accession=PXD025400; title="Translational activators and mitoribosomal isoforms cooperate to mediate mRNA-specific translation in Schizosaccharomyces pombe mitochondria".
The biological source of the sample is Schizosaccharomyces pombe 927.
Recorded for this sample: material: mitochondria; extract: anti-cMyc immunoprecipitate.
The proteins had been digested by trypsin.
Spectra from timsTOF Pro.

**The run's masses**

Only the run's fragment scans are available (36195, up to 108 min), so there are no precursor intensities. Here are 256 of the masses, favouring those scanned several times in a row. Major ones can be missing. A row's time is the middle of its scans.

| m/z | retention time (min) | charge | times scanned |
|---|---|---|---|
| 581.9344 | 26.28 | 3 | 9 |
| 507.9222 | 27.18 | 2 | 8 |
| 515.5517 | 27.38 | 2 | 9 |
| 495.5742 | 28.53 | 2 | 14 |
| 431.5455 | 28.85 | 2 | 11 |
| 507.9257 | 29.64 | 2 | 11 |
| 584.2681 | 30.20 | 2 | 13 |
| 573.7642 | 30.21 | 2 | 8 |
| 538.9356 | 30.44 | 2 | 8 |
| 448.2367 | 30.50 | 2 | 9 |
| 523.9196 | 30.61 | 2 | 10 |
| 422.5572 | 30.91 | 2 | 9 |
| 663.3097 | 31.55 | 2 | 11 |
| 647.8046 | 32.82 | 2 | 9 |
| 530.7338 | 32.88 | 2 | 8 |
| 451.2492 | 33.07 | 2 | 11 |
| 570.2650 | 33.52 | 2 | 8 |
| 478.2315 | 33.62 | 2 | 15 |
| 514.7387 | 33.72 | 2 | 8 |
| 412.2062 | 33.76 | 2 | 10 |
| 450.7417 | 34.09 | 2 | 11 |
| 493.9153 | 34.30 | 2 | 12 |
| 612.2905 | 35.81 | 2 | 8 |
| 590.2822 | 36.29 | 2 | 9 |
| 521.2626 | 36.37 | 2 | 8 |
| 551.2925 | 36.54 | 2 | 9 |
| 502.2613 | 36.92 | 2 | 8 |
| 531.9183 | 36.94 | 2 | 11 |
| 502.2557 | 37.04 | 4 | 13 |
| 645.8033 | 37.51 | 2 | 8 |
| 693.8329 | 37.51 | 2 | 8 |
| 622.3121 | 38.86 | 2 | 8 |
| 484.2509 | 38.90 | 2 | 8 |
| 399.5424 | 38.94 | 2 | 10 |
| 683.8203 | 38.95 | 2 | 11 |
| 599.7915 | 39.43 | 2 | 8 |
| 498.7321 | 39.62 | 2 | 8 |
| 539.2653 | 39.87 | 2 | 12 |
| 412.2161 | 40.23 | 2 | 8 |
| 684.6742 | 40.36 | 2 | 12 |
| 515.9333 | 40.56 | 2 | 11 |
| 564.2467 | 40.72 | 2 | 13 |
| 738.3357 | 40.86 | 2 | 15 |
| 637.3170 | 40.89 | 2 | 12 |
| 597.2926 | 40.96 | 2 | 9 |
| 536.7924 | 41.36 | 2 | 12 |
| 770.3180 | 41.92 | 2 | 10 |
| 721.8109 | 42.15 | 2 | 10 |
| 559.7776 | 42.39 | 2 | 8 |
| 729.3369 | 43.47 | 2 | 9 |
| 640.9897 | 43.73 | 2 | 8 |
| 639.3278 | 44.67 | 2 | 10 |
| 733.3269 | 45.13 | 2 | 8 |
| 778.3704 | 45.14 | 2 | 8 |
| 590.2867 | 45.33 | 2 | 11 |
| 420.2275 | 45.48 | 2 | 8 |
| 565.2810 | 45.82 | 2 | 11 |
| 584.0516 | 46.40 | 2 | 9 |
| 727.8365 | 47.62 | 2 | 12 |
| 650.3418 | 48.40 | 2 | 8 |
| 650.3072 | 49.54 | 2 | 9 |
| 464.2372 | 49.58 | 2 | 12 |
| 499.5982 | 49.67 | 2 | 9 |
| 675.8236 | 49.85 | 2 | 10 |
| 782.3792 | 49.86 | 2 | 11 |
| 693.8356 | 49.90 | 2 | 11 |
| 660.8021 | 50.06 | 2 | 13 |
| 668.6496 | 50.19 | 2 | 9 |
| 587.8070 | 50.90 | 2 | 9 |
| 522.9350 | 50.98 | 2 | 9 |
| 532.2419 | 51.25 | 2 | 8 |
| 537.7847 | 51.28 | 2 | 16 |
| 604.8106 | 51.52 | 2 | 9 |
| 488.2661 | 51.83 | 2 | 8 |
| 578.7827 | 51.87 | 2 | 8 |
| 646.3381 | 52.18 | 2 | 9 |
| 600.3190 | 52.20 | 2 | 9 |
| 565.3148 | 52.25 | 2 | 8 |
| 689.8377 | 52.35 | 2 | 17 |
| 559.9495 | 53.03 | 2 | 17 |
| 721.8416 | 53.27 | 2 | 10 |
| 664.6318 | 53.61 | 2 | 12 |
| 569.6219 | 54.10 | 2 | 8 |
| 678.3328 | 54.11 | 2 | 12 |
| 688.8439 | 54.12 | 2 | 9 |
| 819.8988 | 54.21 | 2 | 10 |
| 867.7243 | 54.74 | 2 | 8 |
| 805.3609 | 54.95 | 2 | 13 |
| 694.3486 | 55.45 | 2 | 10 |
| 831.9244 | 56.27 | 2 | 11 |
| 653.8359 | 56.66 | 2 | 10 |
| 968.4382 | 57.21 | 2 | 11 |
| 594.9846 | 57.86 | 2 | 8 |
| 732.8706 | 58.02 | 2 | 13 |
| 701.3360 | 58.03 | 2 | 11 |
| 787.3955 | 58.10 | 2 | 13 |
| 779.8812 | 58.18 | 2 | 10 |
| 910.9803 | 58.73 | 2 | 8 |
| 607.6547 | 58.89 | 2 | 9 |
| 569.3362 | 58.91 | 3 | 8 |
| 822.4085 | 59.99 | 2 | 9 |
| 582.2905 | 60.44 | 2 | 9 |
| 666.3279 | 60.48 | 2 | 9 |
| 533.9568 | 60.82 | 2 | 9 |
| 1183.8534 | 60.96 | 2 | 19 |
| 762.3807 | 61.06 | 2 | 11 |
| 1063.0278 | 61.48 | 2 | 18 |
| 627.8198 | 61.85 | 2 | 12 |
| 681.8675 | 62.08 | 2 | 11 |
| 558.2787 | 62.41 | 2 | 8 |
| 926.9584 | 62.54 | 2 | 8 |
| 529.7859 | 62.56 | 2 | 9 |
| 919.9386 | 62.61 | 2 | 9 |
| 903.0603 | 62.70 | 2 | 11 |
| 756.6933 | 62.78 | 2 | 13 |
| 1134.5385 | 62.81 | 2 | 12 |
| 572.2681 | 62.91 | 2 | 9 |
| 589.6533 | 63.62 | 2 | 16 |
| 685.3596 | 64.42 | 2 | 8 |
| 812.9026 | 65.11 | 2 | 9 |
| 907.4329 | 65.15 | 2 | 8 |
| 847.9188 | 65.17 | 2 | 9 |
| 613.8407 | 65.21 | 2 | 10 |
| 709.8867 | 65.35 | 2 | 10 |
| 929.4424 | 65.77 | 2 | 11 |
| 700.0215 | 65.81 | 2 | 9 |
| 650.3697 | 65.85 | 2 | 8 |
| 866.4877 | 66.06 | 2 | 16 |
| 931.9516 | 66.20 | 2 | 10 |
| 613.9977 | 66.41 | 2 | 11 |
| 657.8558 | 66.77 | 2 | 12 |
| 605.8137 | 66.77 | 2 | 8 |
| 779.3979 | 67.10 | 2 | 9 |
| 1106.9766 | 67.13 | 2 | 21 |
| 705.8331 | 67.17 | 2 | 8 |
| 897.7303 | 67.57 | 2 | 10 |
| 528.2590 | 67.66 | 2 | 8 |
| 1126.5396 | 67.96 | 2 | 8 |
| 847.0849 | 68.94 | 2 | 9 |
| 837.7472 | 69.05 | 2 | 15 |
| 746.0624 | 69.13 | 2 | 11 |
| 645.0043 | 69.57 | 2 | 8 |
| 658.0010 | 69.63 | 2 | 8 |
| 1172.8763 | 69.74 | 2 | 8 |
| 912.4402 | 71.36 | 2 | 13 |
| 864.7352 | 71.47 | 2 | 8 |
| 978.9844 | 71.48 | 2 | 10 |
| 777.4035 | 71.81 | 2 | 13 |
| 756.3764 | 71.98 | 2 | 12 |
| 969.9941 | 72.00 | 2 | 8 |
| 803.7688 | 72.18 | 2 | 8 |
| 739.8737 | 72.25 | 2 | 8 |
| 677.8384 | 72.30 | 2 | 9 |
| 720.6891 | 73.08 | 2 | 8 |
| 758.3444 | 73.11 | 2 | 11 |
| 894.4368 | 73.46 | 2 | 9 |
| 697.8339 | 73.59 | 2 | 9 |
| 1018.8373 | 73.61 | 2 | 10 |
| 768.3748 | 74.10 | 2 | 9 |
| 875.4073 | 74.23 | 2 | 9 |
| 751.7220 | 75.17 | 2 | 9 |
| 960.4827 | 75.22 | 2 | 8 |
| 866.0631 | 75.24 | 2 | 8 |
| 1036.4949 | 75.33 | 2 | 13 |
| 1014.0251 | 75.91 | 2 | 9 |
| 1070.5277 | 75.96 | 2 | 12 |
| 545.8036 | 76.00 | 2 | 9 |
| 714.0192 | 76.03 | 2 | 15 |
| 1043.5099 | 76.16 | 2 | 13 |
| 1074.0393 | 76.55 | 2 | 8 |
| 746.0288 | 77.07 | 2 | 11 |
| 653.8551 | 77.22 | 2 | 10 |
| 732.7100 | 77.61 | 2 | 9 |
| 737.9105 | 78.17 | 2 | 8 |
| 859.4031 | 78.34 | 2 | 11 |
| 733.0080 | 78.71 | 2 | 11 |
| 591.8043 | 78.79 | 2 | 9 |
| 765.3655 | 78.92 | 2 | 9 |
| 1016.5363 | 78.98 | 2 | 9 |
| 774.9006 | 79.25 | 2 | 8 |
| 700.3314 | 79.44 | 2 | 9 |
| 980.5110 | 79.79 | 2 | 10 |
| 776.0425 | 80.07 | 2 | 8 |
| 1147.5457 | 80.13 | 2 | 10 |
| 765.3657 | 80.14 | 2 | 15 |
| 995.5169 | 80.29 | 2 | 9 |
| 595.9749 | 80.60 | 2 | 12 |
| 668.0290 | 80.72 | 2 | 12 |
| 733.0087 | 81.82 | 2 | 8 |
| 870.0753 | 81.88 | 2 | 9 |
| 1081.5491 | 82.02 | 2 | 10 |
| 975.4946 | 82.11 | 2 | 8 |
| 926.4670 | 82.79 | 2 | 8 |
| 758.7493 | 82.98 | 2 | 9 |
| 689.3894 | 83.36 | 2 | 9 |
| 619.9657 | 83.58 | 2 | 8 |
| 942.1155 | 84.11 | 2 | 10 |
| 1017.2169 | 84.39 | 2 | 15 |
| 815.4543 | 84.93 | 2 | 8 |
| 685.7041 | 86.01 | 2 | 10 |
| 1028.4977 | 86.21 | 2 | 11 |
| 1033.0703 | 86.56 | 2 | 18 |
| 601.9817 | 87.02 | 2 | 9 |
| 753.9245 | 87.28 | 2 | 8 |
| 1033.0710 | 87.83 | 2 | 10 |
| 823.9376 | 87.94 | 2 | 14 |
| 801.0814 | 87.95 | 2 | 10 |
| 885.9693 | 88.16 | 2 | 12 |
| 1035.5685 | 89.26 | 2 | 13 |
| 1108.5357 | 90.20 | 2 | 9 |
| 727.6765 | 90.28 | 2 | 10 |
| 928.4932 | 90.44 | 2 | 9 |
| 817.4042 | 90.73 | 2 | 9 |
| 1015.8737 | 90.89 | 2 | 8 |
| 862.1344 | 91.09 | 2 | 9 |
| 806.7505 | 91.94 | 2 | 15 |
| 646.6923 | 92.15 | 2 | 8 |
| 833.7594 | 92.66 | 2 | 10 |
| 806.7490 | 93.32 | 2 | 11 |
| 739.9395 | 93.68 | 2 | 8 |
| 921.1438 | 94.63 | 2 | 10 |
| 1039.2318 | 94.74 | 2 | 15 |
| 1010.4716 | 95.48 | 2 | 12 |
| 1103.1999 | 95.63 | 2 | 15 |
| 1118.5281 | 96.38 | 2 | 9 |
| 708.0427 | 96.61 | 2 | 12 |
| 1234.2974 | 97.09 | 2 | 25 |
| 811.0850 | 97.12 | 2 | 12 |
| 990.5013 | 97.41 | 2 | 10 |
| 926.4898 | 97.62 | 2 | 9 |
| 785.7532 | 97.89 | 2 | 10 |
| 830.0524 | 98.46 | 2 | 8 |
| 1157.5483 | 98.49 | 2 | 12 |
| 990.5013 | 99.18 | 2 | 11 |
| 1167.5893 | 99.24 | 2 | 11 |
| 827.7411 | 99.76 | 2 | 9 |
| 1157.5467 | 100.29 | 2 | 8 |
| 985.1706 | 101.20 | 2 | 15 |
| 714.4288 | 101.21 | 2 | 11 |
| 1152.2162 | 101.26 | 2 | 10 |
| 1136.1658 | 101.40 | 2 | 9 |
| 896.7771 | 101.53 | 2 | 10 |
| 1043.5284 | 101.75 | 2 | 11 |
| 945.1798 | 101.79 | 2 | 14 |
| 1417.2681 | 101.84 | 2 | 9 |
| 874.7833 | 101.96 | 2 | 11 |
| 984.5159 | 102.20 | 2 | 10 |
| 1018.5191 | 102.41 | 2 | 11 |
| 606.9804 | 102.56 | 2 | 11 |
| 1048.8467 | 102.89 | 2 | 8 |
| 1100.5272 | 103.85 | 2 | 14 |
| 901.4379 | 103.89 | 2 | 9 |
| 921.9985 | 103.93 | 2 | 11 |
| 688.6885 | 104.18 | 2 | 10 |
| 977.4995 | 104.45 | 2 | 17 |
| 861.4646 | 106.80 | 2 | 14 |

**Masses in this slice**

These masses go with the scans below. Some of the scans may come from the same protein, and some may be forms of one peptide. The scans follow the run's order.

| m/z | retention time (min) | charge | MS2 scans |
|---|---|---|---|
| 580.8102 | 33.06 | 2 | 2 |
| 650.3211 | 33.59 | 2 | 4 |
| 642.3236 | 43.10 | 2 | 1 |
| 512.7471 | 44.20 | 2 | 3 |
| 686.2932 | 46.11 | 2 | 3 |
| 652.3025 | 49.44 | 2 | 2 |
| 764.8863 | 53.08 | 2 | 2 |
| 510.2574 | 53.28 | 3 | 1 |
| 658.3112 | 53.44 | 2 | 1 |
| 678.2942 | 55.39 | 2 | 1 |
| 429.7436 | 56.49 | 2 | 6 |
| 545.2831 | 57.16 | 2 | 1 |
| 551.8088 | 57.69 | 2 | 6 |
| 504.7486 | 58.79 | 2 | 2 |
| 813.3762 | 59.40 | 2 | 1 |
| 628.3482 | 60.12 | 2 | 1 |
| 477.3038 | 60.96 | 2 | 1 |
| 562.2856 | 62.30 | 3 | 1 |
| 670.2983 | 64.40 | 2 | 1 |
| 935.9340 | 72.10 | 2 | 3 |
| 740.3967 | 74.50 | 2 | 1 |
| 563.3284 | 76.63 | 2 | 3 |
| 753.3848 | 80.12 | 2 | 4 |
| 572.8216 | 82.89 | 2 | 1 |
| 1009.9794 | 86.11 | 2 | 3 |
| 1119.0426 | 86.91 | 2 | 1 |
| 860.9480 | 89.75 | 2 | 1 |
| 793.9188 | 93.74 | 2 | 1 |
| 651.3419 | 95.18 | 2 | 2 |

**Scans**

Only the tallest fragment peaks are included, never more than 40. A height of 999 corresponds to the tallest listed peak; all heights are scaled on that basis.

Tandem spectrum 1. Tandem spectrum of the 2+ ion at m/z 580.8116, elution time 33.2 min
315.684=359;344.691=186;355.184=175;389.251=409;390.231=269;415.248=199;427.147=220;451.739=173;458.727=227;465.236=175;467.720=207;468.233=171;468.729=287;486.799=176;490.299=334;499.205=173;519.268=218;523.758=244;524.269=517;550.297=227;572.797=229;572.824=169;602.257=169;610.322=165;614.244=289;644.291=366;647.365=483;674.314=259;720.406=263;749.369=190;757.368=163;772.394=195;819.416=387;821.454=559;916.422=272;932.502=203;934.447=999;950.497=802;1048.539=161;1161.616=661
Interpretation: LLDGDKEVGSK
Certainty: 99%
Runners-up: none
From: Uncharacterized protein PYUK71.03c (SPAPYUK71.03c, Q9UT00)
Explained peaks:
| m/z | ion |
|---|---|
| 390.231 | y4 |
| 458.727 | y9-H2O²⁺ |
| 467.720 | y9²⁺ |
| 519.268 | y5 |
| 524.269 | y10²⁺ |
| 647.365 | y6 |
| 819.416 | y8 |
| 916.422 | y9-H2O |
| 934.447 | y9 |

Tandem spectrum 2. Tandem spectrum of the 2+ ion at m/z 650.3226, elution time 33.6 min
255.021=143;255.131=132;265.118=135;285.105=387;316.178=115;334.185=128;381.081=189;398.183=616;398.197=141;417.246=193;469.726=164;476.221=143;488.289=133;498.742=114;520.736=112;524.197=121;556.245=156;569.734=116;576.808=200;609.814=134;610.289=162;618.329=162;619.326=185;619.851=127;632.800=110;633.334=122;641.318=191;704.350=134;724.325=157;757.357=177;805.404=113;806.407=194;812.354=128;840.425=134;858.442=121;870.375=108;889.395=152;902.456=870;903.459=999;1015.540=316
Interpretation: M(ox)HLPTDTAGGGVK
Certainty: 99%
Runners-up: none
From: Uncharacterized protein PYUK71.03c (SPAPYUK71.03c, Q9UT00)
Explained peaks:
| m/z | ion |
|---|---|
| 285.105 | b2 |
| 334.185 | b3-CH4SO |
| 398.183 | b3 |
| 417.246 | y5 |
| 488.289 | y6 |
| 576.808 | y12²⁺ |
| 641.318 | parent-H2O²⁺ |
| 704.350 | y8 |
| 805.404 | y9 |
| 812.354 | b7 |
| 902.456 | y10 |
| 903.459 | y10+i |
| 1015.540 | y11 |

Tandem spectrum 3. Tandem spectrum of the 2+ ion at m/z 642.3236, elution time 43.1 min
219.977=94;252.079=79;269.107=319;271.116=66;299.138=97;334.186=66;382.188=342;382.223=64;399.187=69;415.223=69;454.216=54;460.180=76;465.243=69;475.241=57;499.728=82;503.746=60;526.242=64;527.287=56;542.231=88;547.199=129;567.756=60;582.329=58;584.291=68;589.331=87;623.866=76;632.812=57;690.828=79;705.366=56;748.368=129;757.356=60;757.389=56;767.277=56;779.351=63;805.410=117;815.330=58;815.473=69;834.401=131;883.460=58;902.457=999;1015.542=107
Relative to scan 2, this peptide measures about 16.00 Da lighter. The peaks in common include that scan's y9, y10 and y11. Shifted by that mass: that scan's b2 to 269.107, b3 to 382.188.
Interpretation: MHLPTDTAGGGVK
Certainty: 90%
Runners-up: none
From: Uncharacterized protein PYUK71.03c (SPAPYUK71.03c, Q9UT00)
Explained peaks:
| m/z | ion |
|---|---|
| 269.107 | b2 |
| 382.188 | b3 |
| 589.331 | y7 |
| 805.410 | y9 |
| 902.457 | y10 |
| 1015.542 | y11 |

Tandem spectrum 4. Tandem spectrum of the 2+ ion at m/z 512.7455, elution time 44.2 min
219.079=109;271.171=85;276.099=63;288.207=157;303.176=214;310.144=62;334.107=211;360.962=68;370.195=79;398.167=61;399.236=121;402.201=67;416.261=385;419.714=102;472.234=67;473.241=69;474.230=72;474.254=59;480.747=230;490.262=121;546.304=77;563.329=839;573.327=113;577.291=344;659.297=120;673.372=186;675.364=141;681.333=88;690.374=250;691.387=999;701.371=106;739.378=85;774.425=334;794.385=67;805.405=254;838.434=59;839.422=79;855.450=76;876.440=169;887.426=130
Interpretation: DAM(ox)QFIQR
Certainty: 99%
Runners-up: none
From: Uncharacterized protein PYUK71.03c (SPAPYUK71.03c, Q9UT00)
Explained peaks:
| m/z | ion |
|---|---|
| 219.079 | internal AM(ox) |
| 276.099 | internal M(ox)Q |
| 303.176 | y2 |
| 334.107 | b3 |
| 398.167 | b4-CH4SO |
| 399.236 | y3-NH3 |
| 416.261 | y3 |
| 419.714 | y6²⁺ |
| 480.747 | parent-CH4SO²⁺ |
| 546.304 | y4-NH3 |
| 563.329 | y4 |
| 691.387 | y5 |
| 774.425 | y6-CH4SO |

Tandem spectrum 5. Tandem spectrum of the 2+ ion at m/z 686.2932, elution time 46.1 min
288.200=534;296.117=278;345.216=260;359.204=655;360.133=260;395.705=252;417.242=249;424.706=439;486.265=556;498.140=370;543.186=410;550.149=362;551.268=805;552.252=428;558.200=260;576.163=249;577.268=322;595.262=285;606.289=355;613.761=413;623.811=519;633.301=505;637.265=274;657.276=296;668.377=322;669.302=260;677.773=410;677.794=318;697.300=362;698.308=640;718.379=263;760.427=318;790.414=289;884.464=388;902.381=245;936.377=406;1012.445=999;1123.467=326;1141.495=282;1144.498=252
Interpretation: TEEDTVM(ox)M(ox)DLR
Certainty: 90%
Runners-up: none
From: Uncharacterized protein PYUK71.03c (SPAPYUK71.03c, Q9UT00)
Explained peaks:
| m/z | ion |
|---|---|
| 288.200 | y2 |
| 360.133 | b3 |
| 486.265 | y4-CH4SO |
| 558.200 | b5-H2O |
| 633.301 | y5-CH4SO |
| 657.276 | b6-H2O |
| 677.773 | parent-NH3²⁺ |
| 697.300 | y5 |
| 1012.445 | y8 |
| 1123.467 | y9-H2O |
| 1141.495 | y9 |

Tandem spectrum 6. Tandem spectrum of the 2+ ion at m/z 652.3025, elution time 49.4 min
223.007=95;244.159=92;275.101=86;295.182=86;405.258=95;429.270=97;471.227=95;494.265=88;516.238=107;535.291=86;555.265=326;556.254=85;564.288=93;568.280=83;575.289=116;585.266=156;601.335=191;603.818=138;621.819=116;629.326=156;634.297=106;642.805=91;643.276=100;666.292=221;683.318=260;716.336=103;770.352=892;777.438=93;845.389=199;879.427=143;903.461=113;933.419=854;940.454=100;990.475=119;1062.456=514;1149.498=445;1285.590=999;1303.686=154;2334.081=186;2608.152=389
Interpretation: QLEYSQC(cam)TFK
Certainty: 99%
Runners-up: none
From: Uncharacterized protein PYUK71.03c (SPAPYUK71.03c, Q9UT00)
Explained peaks:
| m/z | ion |
|---|---|
| 516.238 | b4-H2O |
| 555.265 | y4 |
| 666.292 | y5-NH3 |
| 683.318 | y5 |
| 770.352 | y6 |
| 933.419 | y7 |
| 1062.456 | y8 |

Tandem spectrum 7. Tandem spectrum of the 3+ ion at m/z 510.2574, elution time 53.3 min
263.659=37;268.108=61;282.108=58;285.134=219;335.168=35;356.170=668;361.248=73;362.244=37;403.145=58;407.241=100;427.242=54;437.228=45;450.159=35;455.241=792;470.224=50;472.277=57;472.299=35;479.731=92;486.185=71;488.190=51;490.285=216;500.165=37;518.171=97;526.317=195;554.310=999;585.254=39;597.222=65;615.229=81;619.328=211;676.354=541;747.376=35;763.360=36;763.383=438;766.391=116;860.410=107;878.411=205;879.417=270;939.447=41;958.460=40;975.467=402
Interpretation: FHAVVPDSGEEITK
Certainty: 99%
Runners-up: none
From: Uncharacterized protein PYUK71.03c (SPAPYUK71.03c, Q9UT00)
Explained peaks:
| m/z | ion |
|---|---|
| 285.134 | b2 |
| 356.170 | b3 |
| 361.248 | y3 |
| 403.145 | internal SGEE |
| 407.241 | internal HAVV |
| 437.228 | b4-H2O |
| 455.241 | b4 |
| 472.277 | y4-H2O |
| 479.731 | y9-NH3²⁺ |
| 486.185 | internal PDSGE |
| 490.285 | y4 |
| 526.317 | a5 |
| 554.310 | b5 |
| 615.229 | internal PDSGEE |
| 619.328 | y5 |
| 676.354 | y6 |
| 763.383 | y7 |
| 766.391 | b7 |
| 860.410 | y8-H2O |
| 878.411 | y8 |
| 975.467 | y9 |

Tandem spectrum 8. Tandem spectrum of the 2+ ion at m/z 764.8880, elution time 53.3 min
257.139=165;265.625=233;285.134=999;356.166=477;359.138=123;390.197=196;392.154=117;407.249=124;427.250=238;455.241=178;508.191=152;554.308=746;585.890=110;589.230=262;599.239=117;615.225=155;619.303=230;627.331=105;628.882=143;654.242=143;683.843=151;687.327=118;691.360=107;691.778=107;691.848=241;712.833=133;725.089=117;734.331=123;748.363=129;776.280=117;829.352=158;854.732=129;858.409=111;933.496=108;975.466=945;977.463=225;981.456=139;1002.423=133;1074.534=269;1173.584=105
The same neutral mass as scan 7, in a different charge state and at about the same time. The peaks in common include that scan's b2, b4, b5 and y9.
Interpretation: FHAVVPDSGEEITK
Certainty: 90%
Runners-up: none
From: Uncharacterized protein PYUK71.03c (SPAPYUK71.03c, Q9UT00)
Explained peaks:
| m/z | ion |
|---|---|
| 257.139 | a2 |
| 285.134 | b2 |
| 455.241 | b4 |
| 554.308 | b5 |
| 615.225 | internal PDSGEE |
| 691.360 | y13²⁺ |
| 975.466 | y9 |
| 1074.534 | y10 |

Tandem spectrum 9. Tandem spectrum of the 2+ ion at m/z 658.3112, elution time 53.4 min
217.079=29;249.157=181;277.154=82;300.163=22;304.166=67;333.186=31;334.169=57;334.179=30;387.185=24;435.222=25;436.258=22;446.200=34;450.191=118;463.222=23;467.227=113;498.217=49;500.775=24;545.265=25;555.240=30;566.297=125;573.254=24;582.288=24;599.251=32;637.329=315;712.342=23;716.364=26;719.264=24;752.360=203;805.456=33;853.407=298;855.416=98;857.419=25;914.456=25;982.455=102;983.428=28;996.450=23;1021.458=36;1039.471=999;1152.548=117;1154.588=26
Interpretation: YLGETDAVYER
Certainty: 99%
Runners-up: none
From: Signal recognition particle subunit srp72 (srp72, O59787)
Explained peaks:
| m/z | ion |
|---|---|
| 249.157 | a2 |
| 277.154 | b2 |
| 304.166 | y2 |
| 334.179 | b3 |
| 435.222 | a4 |
| 450.191 | y3-NH3 |
| 463.222 | b4 |
| 467.227 | y3 |
| 566.297 | y4 |
| 637.329 | y5 |
| 752.360 | y6 |
| 853.407 | y7 |
| 982.455 | y8 |
| 1021.458 | y9-H2O |
| 1039.471 | y9 |
| 1152.548 | y10 |

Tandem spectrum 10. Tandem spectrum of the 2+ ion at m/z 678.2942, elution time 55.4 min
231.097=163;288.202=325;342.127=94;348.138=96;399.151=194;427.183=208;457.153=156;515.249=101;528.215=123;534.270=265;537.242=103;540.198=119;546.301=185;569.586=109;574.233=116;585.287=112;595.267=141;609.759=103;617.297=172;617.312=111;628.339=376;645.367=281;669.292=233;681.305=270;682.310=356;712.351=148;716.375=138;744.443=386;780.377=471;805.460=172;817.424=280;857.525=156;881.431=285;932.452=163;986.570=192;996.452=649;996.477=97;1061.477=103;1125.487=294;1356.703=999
Relative to scan 5, the neutral mass is about 16.00 Da lighter. Recurring here: scan 5's y2. Moved by the same mass: scan 5's y5 to 681.305, y8 to 996.452, y9 to 1125.487.
Interpretation: TEEDTVM(ox)MDLR
Certainty: 95%
Runners-up: none
From: Uncharacterized protein PYUK71.03c (SPAPYUK71.03c, Q9UT00)
Explained peaks:
| m/z | ion |
|---|---|
| 231.097 | b2 |
| 288.202 | y2 |
| 342.127 | b3-H2O |
| 457.153 | b4-H2O |
| 534.270 | y4 |
| 669.292 | parent-H2O²⁺ |
| 681.305 | y5 |
| 716.375 | y6-CH4SO |
| 780.377 | y6 |
| 817.424 | y7-CH4SO |
| 881.431 | y7 |
| 932.452 | y8-CH4SO |
| 996.452 | y8 |
| 1125.487 | y9 |
Probably mixed in: TPGDEIVVVQGSR, 2+, precursor 678.86. Ions: y5 546.301, y6 645.367, b7 712.351, y8 857.525

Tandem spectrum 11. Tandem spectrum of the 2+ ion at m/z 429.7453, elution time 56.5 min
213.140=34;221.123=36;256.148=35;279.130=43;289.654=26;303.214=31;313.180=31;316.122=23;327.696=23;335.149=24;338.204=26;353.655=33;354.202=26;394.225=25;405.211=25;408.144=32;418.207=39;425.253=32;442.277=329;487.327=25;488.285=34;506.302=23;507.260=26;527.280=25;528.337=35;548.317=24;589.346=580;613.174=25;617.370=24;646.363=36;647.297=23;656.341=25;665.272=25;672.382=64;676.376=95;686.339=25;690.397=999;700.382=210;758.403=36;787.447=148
Interpretation: APTFGIPR
Certainty: 99%
Runners-up: none
From: Uncharacterized ubiquitin-like protein C1E8.02 (SPBC1E8.02, O42967)
Explained peaks:
| m/z | ion |
|---|---|
| 394.225 | y7²⁺ |
| 425.253 | y4-NH3 |
| 442.277 | y4 |
| 589.346 | y5 |
| 672.382 | y6-H2O |
| 690.397 | y6 |
| 787.447 | y7 |

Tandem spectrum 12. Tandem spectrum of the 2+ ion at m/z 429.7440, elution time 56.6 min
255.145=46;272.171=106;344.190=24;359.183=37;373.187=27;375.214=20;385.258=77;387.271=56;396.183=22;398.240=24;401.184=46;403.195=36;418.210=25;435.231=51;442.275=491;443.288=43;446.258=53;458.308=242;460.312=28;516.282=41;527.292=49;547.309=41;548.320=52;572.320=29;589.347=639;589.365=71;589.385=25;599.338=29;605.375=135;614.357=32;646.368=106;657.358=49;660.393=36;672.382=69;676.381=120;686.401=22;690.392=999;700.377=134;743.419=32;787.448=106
Same precursor as scan 11 and at about the same time. The peaks in common include that scan's y4, y5, y6 and y7.
Interpretation: APTFGIPR
Certainty: 99%
Runners-up: none
From: Uncharacterized ubiquitin-like protein C1E8.02 (SPBC1E8.02, O42967)
Explained peaks:
| m/z | ion |
|---|---|
| 255.145 | y2-NH3 |
| 272.171 | y2 |
| 385.258 | y3 |
| 403.195 | internal PTFG |
| 442.275 | y4 |
| 516.282 | internal PTFGI |
| 572.320 | y5-NH3 |
| 589.347 | y5 |
| 672.382 | y6-H2O |
| 690.392 | y6 |
| 787.448 | y7 |

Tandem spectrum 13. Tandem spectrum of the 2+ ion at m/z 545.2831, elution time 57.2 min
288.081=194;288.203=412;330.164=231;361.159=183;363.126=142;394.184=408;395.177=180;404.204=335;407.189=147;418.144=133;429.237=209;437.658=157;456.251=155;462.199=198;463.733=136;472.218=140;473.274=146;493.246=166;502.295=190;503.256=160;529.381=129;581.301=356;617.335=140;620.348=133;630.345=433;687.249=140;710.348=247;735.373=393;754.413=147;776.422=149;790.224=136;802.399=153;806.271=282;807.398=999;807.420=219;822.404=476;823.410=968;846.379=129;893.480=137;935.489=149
Interpretation: GPISELVSC(cam)K
Certainty: 90%
Runners-up: none
From: Signal recognition particle subunit srp72 (srp72, O59787)
Explained peaks:
| m/z | ion |
|---|---|
| 493.246 | y4 |
| 735.373 | y6 |
| 822.404 | y7 |
| 935.489 | y8 |

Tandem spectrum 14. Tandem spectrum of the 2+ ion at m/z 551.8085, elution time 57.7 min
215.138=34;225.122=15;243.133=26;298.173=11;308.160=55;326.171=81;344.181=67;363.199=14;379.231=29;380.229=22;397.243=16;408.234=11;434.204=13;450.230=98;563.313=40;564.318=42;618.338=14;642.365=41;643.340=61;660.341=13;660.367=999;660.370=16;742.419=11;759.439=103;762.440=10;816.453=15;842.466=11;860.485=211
Interpretation: ELTVPLSSTR
Certainty: 99%
Runners-up: none
From: Uncharacterized protein PYUK71.03c (SPAPYUK71.03c, Q9UT00)
Explained peaks:
| m/z | ion |
|---|---|
| 215.138 | a2 |
| 225.122 | b2-H2O |
| 243.133 | b2 |
| 326.171 | b3-H2O |
| 344.181 | b3 |
| 363.199 | y3 |
| 397.243 | internal VPLS |
| 450.230 | y4 |
| 563.313 | y5 |
| 643.340 | y6-NH3 |
| 660.367 | y6 |
| 759.439 | y7 |
| 842.466 | y8-H2O |
| 860.485 | y8 |

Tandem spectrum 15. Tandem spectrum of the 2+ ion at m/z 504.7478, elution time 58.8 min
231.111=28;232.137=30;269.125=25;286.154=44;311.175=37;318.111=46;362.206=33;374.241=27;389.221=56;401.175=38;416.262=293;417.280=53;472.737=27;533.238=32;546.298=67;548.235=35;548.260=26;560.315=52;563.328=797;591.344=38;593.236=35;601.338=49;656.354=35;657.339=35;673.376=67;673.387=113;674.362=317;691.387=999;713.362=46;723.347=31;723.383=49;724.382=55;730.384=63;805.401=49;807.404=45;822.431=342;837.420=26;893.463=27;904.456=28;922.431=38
Compared with scan 4, the neutral mass is about 16.00 Da lighter. Recurring here: scan 4's y3, y4 and y5. Shifted by that mass: that scan's b3 to 318.111.
Interpretation: DAMQFIQR
Certainty: 99%
Runners-up: none
From: Uncharacterized protein PYUK71.03c (SPAPYUK71.03c, Q9UT00)
Explained peaks:
| m/z | ion |
|---|---|
| 286.154 | y2-NH3 |
| 318.111 | b3 |
| 416.262 | y3 |
| 546.298 | y4-NH3 |
| 563.328 | y4 |
| 593.236 | b5 |
| 674.362 | y5-NH3 |
| 691.387 | y5 |
| 805.401 | y6-NH3 |
| 822.431 | y6 |
| 893.463 | y7 |

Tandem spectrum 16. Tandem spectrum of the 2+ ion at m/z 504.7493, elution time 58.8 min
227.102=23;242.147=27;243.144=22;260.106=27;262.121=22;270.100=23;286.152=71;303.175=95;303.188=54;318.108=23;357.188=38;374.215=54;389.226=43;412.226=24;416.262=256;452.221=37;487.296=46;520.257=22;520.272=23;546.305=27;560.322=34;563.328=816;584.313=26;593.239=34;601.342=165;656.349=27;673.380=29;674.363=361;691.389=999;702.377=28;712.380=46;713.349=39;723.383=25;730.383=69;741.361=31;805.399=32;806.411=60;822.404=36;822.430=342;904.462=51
The same precursor as scan 15 and at about the same time. The peaks in common include scan 15's b3, b5, y3, y4, y5 and y6.
Interpretation: DAMQFIQR
Certainty: 99%
Runners-up: none
From: Uncharacterized protein PYUK71.03c (SPAPYUK71.03c, Q9UT00)
Explained peaks:
| m/z | ion |
|---|---|
| 260.106 | internal MQ |
| 286.152 | y2-NH3 |
| 303.175 | y2 |
| 318.108 | b3 |
| 416.262 | y3 |
| 520.257 | internal MQFI |
| 546.305 | y4-NH3 |
| 563.328 | y4 |
| 593.239 | b5 |
| 674.363 | y5-NH3 |
| 691.389 | y5 |
| 805.399 | y6-NH3 |
| 822.430 | y6 |

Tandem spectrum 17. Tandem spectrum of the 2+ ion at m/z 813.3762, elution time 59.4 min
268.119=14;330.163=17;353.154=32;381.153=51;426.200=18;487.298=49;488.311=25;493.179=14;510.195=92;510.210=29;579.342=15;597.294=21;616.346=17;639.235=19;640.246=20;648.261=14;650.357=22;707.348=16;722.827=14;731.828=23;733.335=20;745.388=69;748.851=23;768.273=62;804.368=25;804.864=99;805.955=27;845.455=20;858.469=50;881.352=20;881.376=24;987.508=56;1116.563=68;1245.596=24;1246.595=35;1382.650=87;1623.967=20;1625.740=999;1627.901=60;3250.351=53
Interpretation: (ac)-SNHEEEIEELAQR
Certainty: 99%
Runners-up: none
From: Signal recognition particle subunit srp72 (srp72, O59787)
Explained peaks:
| m/z | ion |
|---|---|
| 353.154 | a3 |
| 381.153 | b3 |
| 487.298 | y4 |
| 510.195 | b4 |
| 616.346 | y5 |
| 639.235 | b5 |
| 745.388 | y6 |
| 748.851 | y12²⁺ |
| 768.273 | b6 |
| 804.368 | parent-H2O²⁺ |
| 804.864 | parent-NH3²⁺ |
| 858.469 | y7 |
| 881.352 | b7 |
| 987.508 | y8 |
| 1116.563 | y9 |
| 1245.596 | y10 |
| 1246.595 | y10+i |
| 1382.650 | y11 |
| 1625.740 | parent |

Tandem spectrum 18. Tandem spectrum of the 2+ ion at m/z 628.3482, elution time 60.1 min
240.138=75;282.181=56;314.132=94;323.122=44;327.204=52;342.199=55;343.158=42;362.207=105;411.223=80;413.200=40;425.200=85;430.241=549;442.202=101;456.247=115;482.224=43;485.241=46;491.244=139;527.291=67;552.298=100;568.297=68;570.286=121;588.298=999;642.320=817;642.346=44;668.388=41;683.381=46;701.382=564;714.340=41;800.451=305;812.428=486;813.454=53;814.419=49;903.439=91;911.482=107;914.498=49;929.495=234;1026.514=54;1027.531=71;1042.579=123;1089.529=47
Interpretation: VNIEVLPESQK
Certainty: 99%
Runners-up: none
From: Uncharacterized protein PYUK71.03c (SPAPYUK71.03c, Q9UT00)
Explained peaks:
| m/z | ion |
|---|---|
| 314.132 | internal PES |
| 327.204 | b3 |
| 342.199 | internal IEV |
| 362.207 | y3 |
| 456.247 | b4 |
| 491.244 | y4 |
| 570.286 | y5-H2O |
| 588.298 | y5 |
| 683.381 | y6-H2O |
| 701.382 | y6 |
| 800.451 | y7 |
| 911.482 | y8-H2O |
| 929.495 | y8 |
| 1042.579 | y9 |

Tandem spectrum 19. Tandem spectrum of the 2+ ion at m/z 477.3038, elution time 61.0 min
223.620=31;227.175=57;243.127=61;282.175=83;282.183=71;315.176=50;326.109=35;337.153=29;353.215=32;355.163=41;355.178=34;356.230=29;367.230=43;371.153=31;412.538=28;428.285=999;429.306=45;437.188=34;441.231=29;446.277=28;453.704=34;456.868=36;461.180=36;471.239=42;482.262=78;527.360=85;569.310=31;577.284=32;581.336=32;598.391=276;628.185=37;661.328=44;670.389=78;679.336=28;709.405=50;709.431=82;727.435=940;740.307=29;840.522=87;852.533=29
Interpretation: LIEAVPAIK
Certainty: 99%
Runners-up: none
From: Probable L-asparaginase 2 (SPAC977.12, Q9UTS7) (or a close relative)
Explained peaks:
| m/z | ion |
|---|---|
| 227.175 | b2 |
| 282.183 | internal PAI |
| 428.285 | y4 |
| 527.360 | y5 |
| 598.391 | y6 |
| 709.431 | y7-H2O |
| 727.435 | y7 |
| 840.522 | y8 |

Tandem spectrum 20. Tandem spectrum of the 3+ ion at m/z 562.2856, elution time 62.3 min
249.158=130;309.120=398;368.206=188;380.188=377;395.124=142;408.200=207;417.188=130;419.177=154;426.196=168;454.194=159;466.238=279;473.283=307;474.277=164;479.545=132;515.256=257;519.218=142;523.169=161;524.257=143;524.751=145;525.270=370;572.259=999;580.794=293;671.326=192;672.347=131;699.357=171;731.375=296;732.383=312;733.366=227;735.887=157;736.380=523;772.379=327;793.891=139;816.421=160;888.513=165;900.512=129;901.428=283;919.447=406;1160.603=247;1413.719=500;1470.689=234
Interpretation: VDGPGVLQFTVHQC(cam)K
Certainty: 99%
Runners-up: none
From: Uncharacterized protein PYUK71.03c (SPAPYUK71.03c, Q9UT00)
Explained peaks:
| m/z | ion |
|---|---|
| 426.196 | b5 |
| 466.238 | internal TVHQ |
| 515.256 | y8-H2O²⁺ |
| 524.257 | y8²⁺ |
| 525.270 | b6 |
| 572.259 | y4 |
| 580.794 | y9²⁺ |
| 671.326 | y5 |
| 735.887 | y13²⁺ |
| 772.379 | y6 |
| 901.428 | y7-H2O |
| 919.447 | y7 |
| 1160.603 | y9 |
| 1413.719 | y12 |

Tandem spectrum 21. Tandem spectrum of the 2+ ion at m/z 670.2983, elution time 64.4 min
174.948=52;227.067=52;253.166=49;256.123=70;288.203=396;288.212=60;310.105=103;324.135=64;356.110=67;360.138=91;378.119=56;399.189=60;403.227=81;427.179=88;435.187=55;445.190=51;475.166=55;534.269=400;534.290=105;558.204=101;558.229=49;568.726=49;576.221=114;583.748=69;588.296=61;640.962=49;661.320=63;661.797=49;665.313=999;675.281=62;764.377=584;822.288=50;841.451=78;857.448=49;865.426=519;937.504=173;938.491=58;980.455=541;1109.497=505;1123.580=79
Relative to scan 10, this peptide measures about 15.99 Da lighter. Recurring here: scan 10's y2 and y4. Moved by the same mass: that scan's y5 to 665.313, y6 to 764.377, y7 to 865.426, y8 to 980.455, y9 to 1109.497.
Interpretation: TEEDTVMMDLR
Certainty: 99%
Runners-up: none
From: Uncharacterized protein PYUK71.03c (SPAPYUK71.03c, Q9UT00)
Explained peaks:
| m/z | ion |
|---|---|
| 288.203 | y2 |
| 360.138 | b3 |
| 403.227 | y3 |
| 445.190 | internal EDTV |
| 475.166 | b4 |
| 534.269 | y4 |
| 558.204 | b5-H2O |
| 576.221 | b5 |
| 665.313 | y5 |
| 675.281 | b6 |
| 764.377 | y6 |
| 865.426 | y7 |
| 980.455 | y8 |
| 1109.497 | y9 |

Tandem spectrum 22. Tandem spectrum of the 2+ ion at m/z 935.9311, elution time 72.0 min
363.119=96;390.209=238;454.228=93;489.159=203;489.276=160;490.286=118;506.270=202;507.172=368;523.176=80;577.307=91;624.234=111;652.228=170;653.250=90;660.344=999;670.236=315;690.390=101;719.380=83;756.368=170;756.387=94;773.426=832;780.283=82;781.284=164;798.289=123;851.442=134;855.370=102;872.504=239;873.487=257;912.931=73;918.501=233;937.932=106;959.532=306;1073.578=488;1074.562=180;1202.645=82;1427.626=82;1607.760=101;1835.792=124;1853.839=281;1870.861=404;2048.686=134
Interpretation: EDFDYQNSVLGNVTNR
Certainty: 99%
Runners-up: none
From: Protein transport protein gos1 (gos1, Q09835)
Explained peaks:
| m/z | ion |
|---|---|
| 390.209 | y3 |
| 489.159 | b4-H2O |
| 489.276 | y4 |
| 507.172 | b4 |
| 652.228 | b5-H2O |
| 660.344 | y6 |
| 670.236 | b5 |
| 756.387 | y7-NH3 |
| 773.426 | y7 |
| 780.283 | b6-H2O |
| 798.289 | b6 |
| 872.504 | y8 |
| 959.532 | y9 |
| 1073.578 | y10 |
| 1870.861 | parent |

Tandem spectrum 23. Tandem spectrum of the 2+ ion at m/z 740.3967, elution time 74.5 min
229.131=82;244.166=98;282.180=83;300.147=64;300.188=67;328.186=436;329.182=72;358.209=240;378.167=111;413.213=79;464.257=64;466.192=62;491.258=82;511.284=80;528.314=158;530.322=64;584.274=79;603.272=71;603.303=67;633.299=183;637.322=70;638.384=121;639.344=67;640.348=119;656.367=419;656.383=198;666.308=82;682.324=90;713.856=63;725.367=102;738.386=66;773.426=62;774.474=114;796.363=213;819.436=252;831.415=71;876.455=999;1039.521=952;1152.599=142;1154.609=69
Interpretation: VDILYGYQGLNPK
Certainty: 99%
Runners-up: none
From: Probable L-asparaginase 2 (SPAC977.12, Q9UTS7) (or a close relative)
Explained peaks:
| m/z | ion |
|---|---|
| 244.166 | y2 |
| 300.188 | a3 |
| 328.186 | b3 |
| 358.209 | y3 |
| 413.213 | internal QGLN |
| 511.284 | y5-NH3 |
| 528.314 | y5 |
| 639.344 | y6-NH3 |
| 656.367 | y6 |
| 819.436 | y7 |
| 876.455 | y8 |
| 1039.521 | y9 |
| 1152.599 | y10 |

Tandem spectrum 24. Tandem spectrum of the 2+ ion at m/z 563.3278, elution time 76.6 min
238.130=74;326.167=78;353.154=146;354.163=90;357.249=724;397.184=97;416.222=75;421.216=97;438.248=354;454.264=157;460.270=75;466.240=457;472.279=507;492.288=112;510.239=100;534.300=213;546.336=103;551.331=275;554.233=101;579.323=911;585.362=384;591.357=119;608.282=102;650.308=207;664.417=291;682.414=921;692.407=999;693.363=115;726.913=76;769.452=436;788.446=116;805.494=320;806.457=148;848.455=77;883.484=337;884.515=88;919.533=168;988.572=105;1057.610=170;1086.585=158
Interpretation: not identified

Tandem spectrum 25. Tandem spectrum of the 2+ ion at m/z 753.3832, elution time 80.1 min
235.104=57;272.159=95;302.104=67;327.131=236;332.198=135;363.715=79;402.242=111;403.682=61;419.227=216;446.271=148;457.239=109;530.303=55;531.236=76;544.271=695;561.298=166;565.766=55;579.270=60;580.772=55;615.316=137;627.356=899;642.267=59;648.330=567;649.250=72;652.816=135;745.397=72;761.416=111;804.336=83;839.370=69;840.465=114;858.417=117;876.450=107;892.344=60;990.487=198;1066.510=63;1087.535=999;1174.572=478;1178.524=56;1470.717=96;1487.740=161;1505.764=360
Interpretation: LAFSPNDISDLTGR
Certainty: 99%
Runners-up: none
From: Uncharacterized protein PYUK71.03c (SPAPYUK71.03c, Q9UT00)
Explained peaks:
| m/z | ion |
|---|---|
| 272.159 | internal LTG |
| 327.131 | internal PND |
| 332.198 | b3 |
| 419.227 | b4 |
| 446.271 | y4 |
| 544.271 | y10²⁺ |
| 561.298 | y5 |
| 579.270 | y11-NH3²⁺ |
| 642.267 | internal PNDISD |
| 648.330 | y6 |
| 652.816 | y12-NH3²⁺ |
| 761.416 | y7 |
| 858.417 | y8-H2O |
| 876.450 | y8 |
| 990.487 | y9 |
| 1087.535 | y10 |
| 1174.572 | y11 |
| 1505.764 | parent |

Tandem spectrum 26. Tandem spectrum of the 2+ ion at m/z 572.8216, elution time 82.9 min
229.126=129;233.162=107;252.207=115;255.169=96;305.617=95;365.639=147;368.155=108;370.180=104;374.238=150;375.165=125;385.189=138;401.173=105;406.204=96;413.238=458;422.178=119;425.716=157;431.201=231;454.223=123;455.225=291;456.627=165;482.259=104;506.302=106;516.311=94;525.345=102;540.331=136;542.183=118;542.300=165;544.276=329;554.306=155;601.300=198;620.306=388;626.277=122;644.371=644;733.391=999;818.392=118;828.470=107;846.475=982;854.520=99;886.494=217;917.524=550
Interpretation: NLALLDMAVGK
Certainty: 99%
Runners-up: none
From: Signal recognition particle subunit srp72 (srp72, O59787)
Explained peaks:
| m/z | ion |
|---|---|
| 374.238 | y4 |
| 413.238 | internal ALLD |
| 525.345 | b5 |
| 620.306 | y6 |
| 733.391 | y7 |
| 828.470 | y8-H2O |
| 846.475 | y8 |
| 917.524 | y9 |

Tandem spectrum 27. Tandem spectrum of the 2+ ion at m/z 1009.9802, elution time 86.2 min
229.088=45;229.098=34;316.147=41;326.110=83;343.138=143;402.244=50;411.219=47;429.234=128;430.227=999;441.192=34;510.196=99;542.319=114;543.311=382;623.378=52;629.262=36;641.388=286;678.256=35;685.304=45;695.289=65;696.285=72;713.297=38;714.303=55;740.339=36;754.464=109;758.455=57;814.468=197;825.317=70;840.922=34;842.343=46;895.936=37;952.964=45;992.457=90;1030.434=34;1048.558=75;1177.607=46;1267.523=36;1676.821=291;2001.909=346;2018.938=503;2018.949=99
Interpretation: NNNPSWEESFGTLLPEGK
Certainty: 99%
Runners-up: none
From: Uncharacterized protein PYUK71.03c (SPAPYUK71.03c, Q9UT00)
Explained peaks:
| m/z | ion |
|---|---|
| 316.147 | y3-NH3 |
| 326.110 | b3-NH3 |
| 343.138 | b3 |
| 430.227 | y4 |
| 510.196 | b5-NH3 |
| 543.311 | y5 |
| 685.304 | a6 |
| 695.289 | b6-H2O |
| 696.285 | b6-NH3 |
| 713.297 | b6 |
| 814.468 | y8 |
| 825.317 | b7-NH3 |
| 842.343 | b7 |
| 895.936 | y16²⁺ |
| 952.964 | y17²⁺ |
| 1048.558 | y10 |
| 1177.607 | y11 |
| 1676.821 | y15 |
| 2018.949 | parent |

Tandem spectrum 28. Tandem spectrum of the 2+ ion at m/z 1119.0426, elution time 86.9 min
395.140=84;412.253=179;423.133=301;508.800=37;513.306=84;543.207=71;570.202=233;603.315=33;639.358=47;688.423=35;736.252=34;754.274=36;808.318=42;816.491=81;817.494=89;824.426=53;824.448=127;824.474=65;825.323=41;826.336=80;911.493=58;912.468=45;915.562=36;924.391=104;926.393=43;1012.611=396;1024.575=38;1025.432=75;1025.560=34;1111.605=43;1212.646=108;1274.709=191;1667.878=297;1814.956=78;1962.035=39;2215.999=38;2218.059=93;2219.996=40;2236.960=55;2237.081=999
Interpretation: C(cam)DFFPSAVTTSLSPDVTPAPK
Certainty: 99%
Runners-up: none
From: Uncharacterized protein PYUK71.03c (SPAPYUK71.03c, Q9UT00)
Explained peaks:
| m/z | ion |
|---|---|
| 395.140 | a3 |
| 412.253 | y4 |
| 423.133 | b3 |
| 513.306 | y5 |
| 570.202 | b4 |
| 754.274 | b6 |
| 824.448 | y8 |
| 825.323 | b7 |
| 911.493 | y9 |
| 924.391 | b8 |
| 1024.575 | y10 |
| 1025.432 | b9 |
| 1111.605 | y11 |
| 1212.646 | y12 |
| 1667.878 | y17 |
| 1814.956 | y18 |
| 1962.035 | y19 |
| 2237.081 | parent |

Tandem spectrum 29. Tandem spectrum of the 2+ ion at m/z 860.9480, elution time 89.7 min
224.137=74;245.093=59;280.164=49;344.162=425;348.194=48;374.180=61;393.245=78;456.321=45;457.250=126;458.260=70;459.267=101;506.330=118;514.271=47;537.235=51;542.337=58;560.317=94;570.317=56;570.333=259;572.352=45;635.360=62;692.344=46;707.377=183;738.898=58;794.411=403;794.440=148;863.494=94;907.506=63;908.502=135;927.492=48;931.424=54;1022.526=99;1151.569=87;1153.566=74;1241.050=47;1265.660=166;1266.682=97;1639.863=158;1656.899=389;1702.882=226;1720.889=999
Interpretation: M(ox)PVLIEDLSFTGNLR
Certainty: 99%
Runners-up: none
From: Uncharacterized protein PYUK71.03c (SPAPYUK71.03c, Q9UT00)
Explained peaks:
| m/z | ion |
|---|---|
| 245.093 | b2 |
| 280.164 | b3-CH4SO |
| 344.162 | b3 |
| 348.194 | internal LSF |
| 457.250 | b4 |
| 459.267 | y4 |
| 506.330 | b5-CH4SO |
| 542.337 | a5 |
| 560.317 | y5 |
| 570.333 | b5 |
| 707.377 | y6 |
| 738.898 | y13²⁺ |
| 794.411 | y7 |
| 907.506 | y8 |
| 927.492 | b8 |
| 1022.526 | y9 |
| 1151.569 | y10 |
| 1720.889 | parent |

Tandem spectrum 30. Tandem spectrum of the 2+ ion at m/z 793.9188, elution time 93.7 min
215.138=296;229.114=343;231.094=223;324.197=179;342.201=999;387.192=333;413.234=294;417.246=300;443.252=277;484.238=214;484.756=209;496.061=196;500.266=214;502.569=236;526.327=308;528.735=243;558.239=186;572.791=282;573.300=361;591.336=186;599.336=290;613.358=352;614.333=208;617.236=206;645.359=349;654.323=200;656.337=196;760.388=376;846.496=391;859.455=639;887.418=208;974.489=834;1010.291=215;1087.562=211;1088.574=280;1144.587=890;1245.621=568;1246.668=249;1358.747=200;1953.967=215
Interpretation: DLITGIDVDDIEIR
Certainty: 99%
Runners-up: none
From: Signal recognition particle subunit srp72 (srp72, O59787)
Explained peaks:
| m/z | ion |
|---|---|
| 215.138 | internal IT |
| 229.114 | b2 |
| 324.197 | b3-H2O |
| 342.201 | b3 |
| 417.246 | y3 |
| 443.252 | b4 |
| 500.266 | b5 |
| 572.791 | y10²⁺ |
| 613.358 | b6 |
| 645.359 | y5 |
| 760.388 | y6 |
| 859.455 | y7 |
| 974.489 | y8 |
| 1087.562 | y9 |
| 1088.574 | y9+i |
| 1144.587 | y10 |
| 1245.621 | y11 |

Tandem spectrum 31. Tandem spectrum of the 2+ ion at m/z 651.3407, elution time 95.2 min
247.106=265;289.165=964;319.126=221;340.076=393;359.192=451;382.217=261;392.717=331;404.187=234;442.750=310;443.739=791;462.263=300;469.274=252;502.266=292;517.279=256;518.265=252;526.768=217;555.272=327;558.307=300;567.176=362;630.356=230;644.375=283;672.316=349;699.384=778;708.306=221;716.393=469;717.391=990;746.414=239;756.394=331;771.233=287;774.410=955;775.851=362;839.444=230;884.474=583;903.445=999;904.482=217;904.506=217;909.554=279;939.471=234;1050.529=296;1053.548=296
Interpretation: KTNLVNDLDNR
Certainty: 35%
Runners-up: none
From: Hydroxymethylglutaryl-CoA synthase (hcs1, P54874), if the peptide is right
Explained peaks:
| m/z | ion |
|---|---|
| 289.165 | y2 |
| 404.187 | y3 |
| 517.279 | y4 |

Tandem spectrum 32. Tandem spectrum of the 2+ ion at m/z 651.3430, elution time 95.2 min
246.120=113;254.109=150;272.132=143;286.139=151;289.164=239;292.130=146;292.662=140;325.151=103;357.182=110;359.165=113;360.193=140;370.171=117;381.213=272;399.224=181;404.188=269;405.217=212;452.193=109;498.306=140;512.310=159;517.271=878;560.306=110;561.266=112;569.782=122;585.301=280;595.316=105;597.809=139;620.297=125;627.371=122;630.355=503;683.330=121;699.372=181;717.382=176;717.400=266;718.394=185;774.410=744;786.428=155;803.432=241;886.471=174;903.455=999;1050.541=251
Interpretation: KTNLVNDLDNR
Certainty: 45%
Runners-up: none
From: Hydroxymethylglutaryl-CoA synthase (hcs1, P54874), if the peptide is right
Explained peaks:
| m/z | ion |
|---|---|
| 272.132 | y2-NH3 |
| 289.164 | y2 |
| 404.188 | y3 |
| 517.271 | y4 |

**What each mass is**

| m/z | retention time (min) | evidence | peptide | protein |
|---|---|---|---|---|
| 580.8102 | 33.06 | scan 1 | LLDGDKEVGSK | SPAPYUK71.03c |
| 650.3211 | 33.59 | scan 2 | M(ox)HLPTDTAGGGVK | SPAPYUK71.03c |
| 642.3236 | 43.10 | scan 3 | MHLPTDTAGGGVK | SPAPYUK71.03c |
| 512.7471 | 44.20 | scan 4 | DAM(ox)QFIQR | SPAPYUK71.03c |
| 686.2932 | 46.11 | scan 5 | TEEDTVM(ox)M(ox)DLR | SPAPYUK71.03c |
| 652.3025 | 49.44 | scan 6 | QLEYSQC(cam)TFK | SPAPYUK71.03c |
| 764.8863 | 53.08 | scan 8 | FHAVVPDSGEEITK | SPAPYUK71.03c |
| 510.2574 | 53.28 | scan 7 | FHAVVPDSGEEITK | SPAPYUK71.03c |
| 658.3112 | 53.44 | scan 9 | YLGETDAVYER | srp72 |
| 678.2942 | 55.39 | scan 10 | TEEDTVM(ox)MDLR | SPAPYUK71.03c |
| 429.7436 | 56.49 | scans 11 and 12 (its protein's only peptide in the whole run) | APTFGIPR | SPBC1E8.02 (rests on one peptide) |
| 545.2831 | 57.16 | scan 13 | GPISELVSC(cam)K | srp72 |
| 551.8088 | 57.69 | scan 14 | ELTVPLSSTR | SPAPYUK71.03c |
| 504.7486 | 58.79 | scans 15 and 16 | DAMQFIQR | SPAPYUK71.03c |
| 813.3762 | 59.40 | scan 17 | (ac)-SNHEEEIEELAQR | srp72 |
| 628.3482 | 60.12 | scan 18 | VNIEVLPESQK | SPAPYUK71.03c |
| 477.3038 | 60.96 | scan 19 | LIEAVPAIK | SPAC977.12 (or a close relative) |
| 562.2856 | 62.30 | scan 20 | VDGPGVLQFTVHQC(cam)K | SPAPYUK71.03c |
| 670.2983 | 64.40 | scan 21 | TEEDTVMMDLR | SPAPYUK71.03c |
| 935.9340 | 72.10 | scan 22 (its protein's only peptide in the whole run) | EDFDYQNSVLGNVTNR | gos1 (rests on one peptide) |
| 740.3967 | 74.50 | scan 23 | VDILYGYQGLNPK | SPAC977.12 (or a close relative) |
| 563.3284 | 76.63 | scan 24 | no label | - |
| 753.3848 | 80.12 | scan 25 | LAFSPNDISDLTGR | SPAPYUK71.03c |
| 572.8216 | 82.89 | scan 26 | NLALLDMAVGK | srp72 |
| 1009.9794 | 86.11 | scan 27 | NNNPSWEESFGTLLPEGK | SPAPYUK71.03c |
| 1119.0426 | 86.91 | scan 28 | C(cam)DFFPSAVTTSLSPDVTPAPK | SPAPYUK71.03c |
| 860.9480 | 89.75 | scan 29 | M(ox)PVLIEDLSFTGNLR | SPAPYUK71.03c |
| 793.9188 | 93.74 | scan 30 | DLITGIDVDDIEIR | srp72 |
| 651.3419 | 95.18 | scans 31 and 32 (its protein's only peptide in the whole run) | KTNLVNDLDNR (only a guess) | hcs1, if the peptide is right (rests on one peptide) |

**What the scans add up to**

- Scans 1, 2, 3, 4, 5, 6, 7, 8, 10, 14, 15, 16, 18, 20, 21, 25, 27, 28 and 29: 13 peptides of Uncharacterized protein PYUK71.03c (SPAPYUK71.03c, Q9UT00). These scans cover residues 23-35, 112-119, 285-309, 334-348, 553-581, 613-630, 810-819, 831-851, 861-871 and 968-988 of its 1225 residues.
- Scans 9, 13, 17, 26 and 30: 5 peptides of Signal recognition particle subunit srp72 (srp72, O59787). These scans cover residues 2-14, 50-60, 266-276, 444-453 and 477-490 of its 561 residues.
- Scans 19 and 23: 2 peptides of Probable L-asparaginase 2 (SPAC977.12, Q9UTS7). These scans cover residues 70-78 and 250-262 of its 356 residues. Each could also come from a close relative.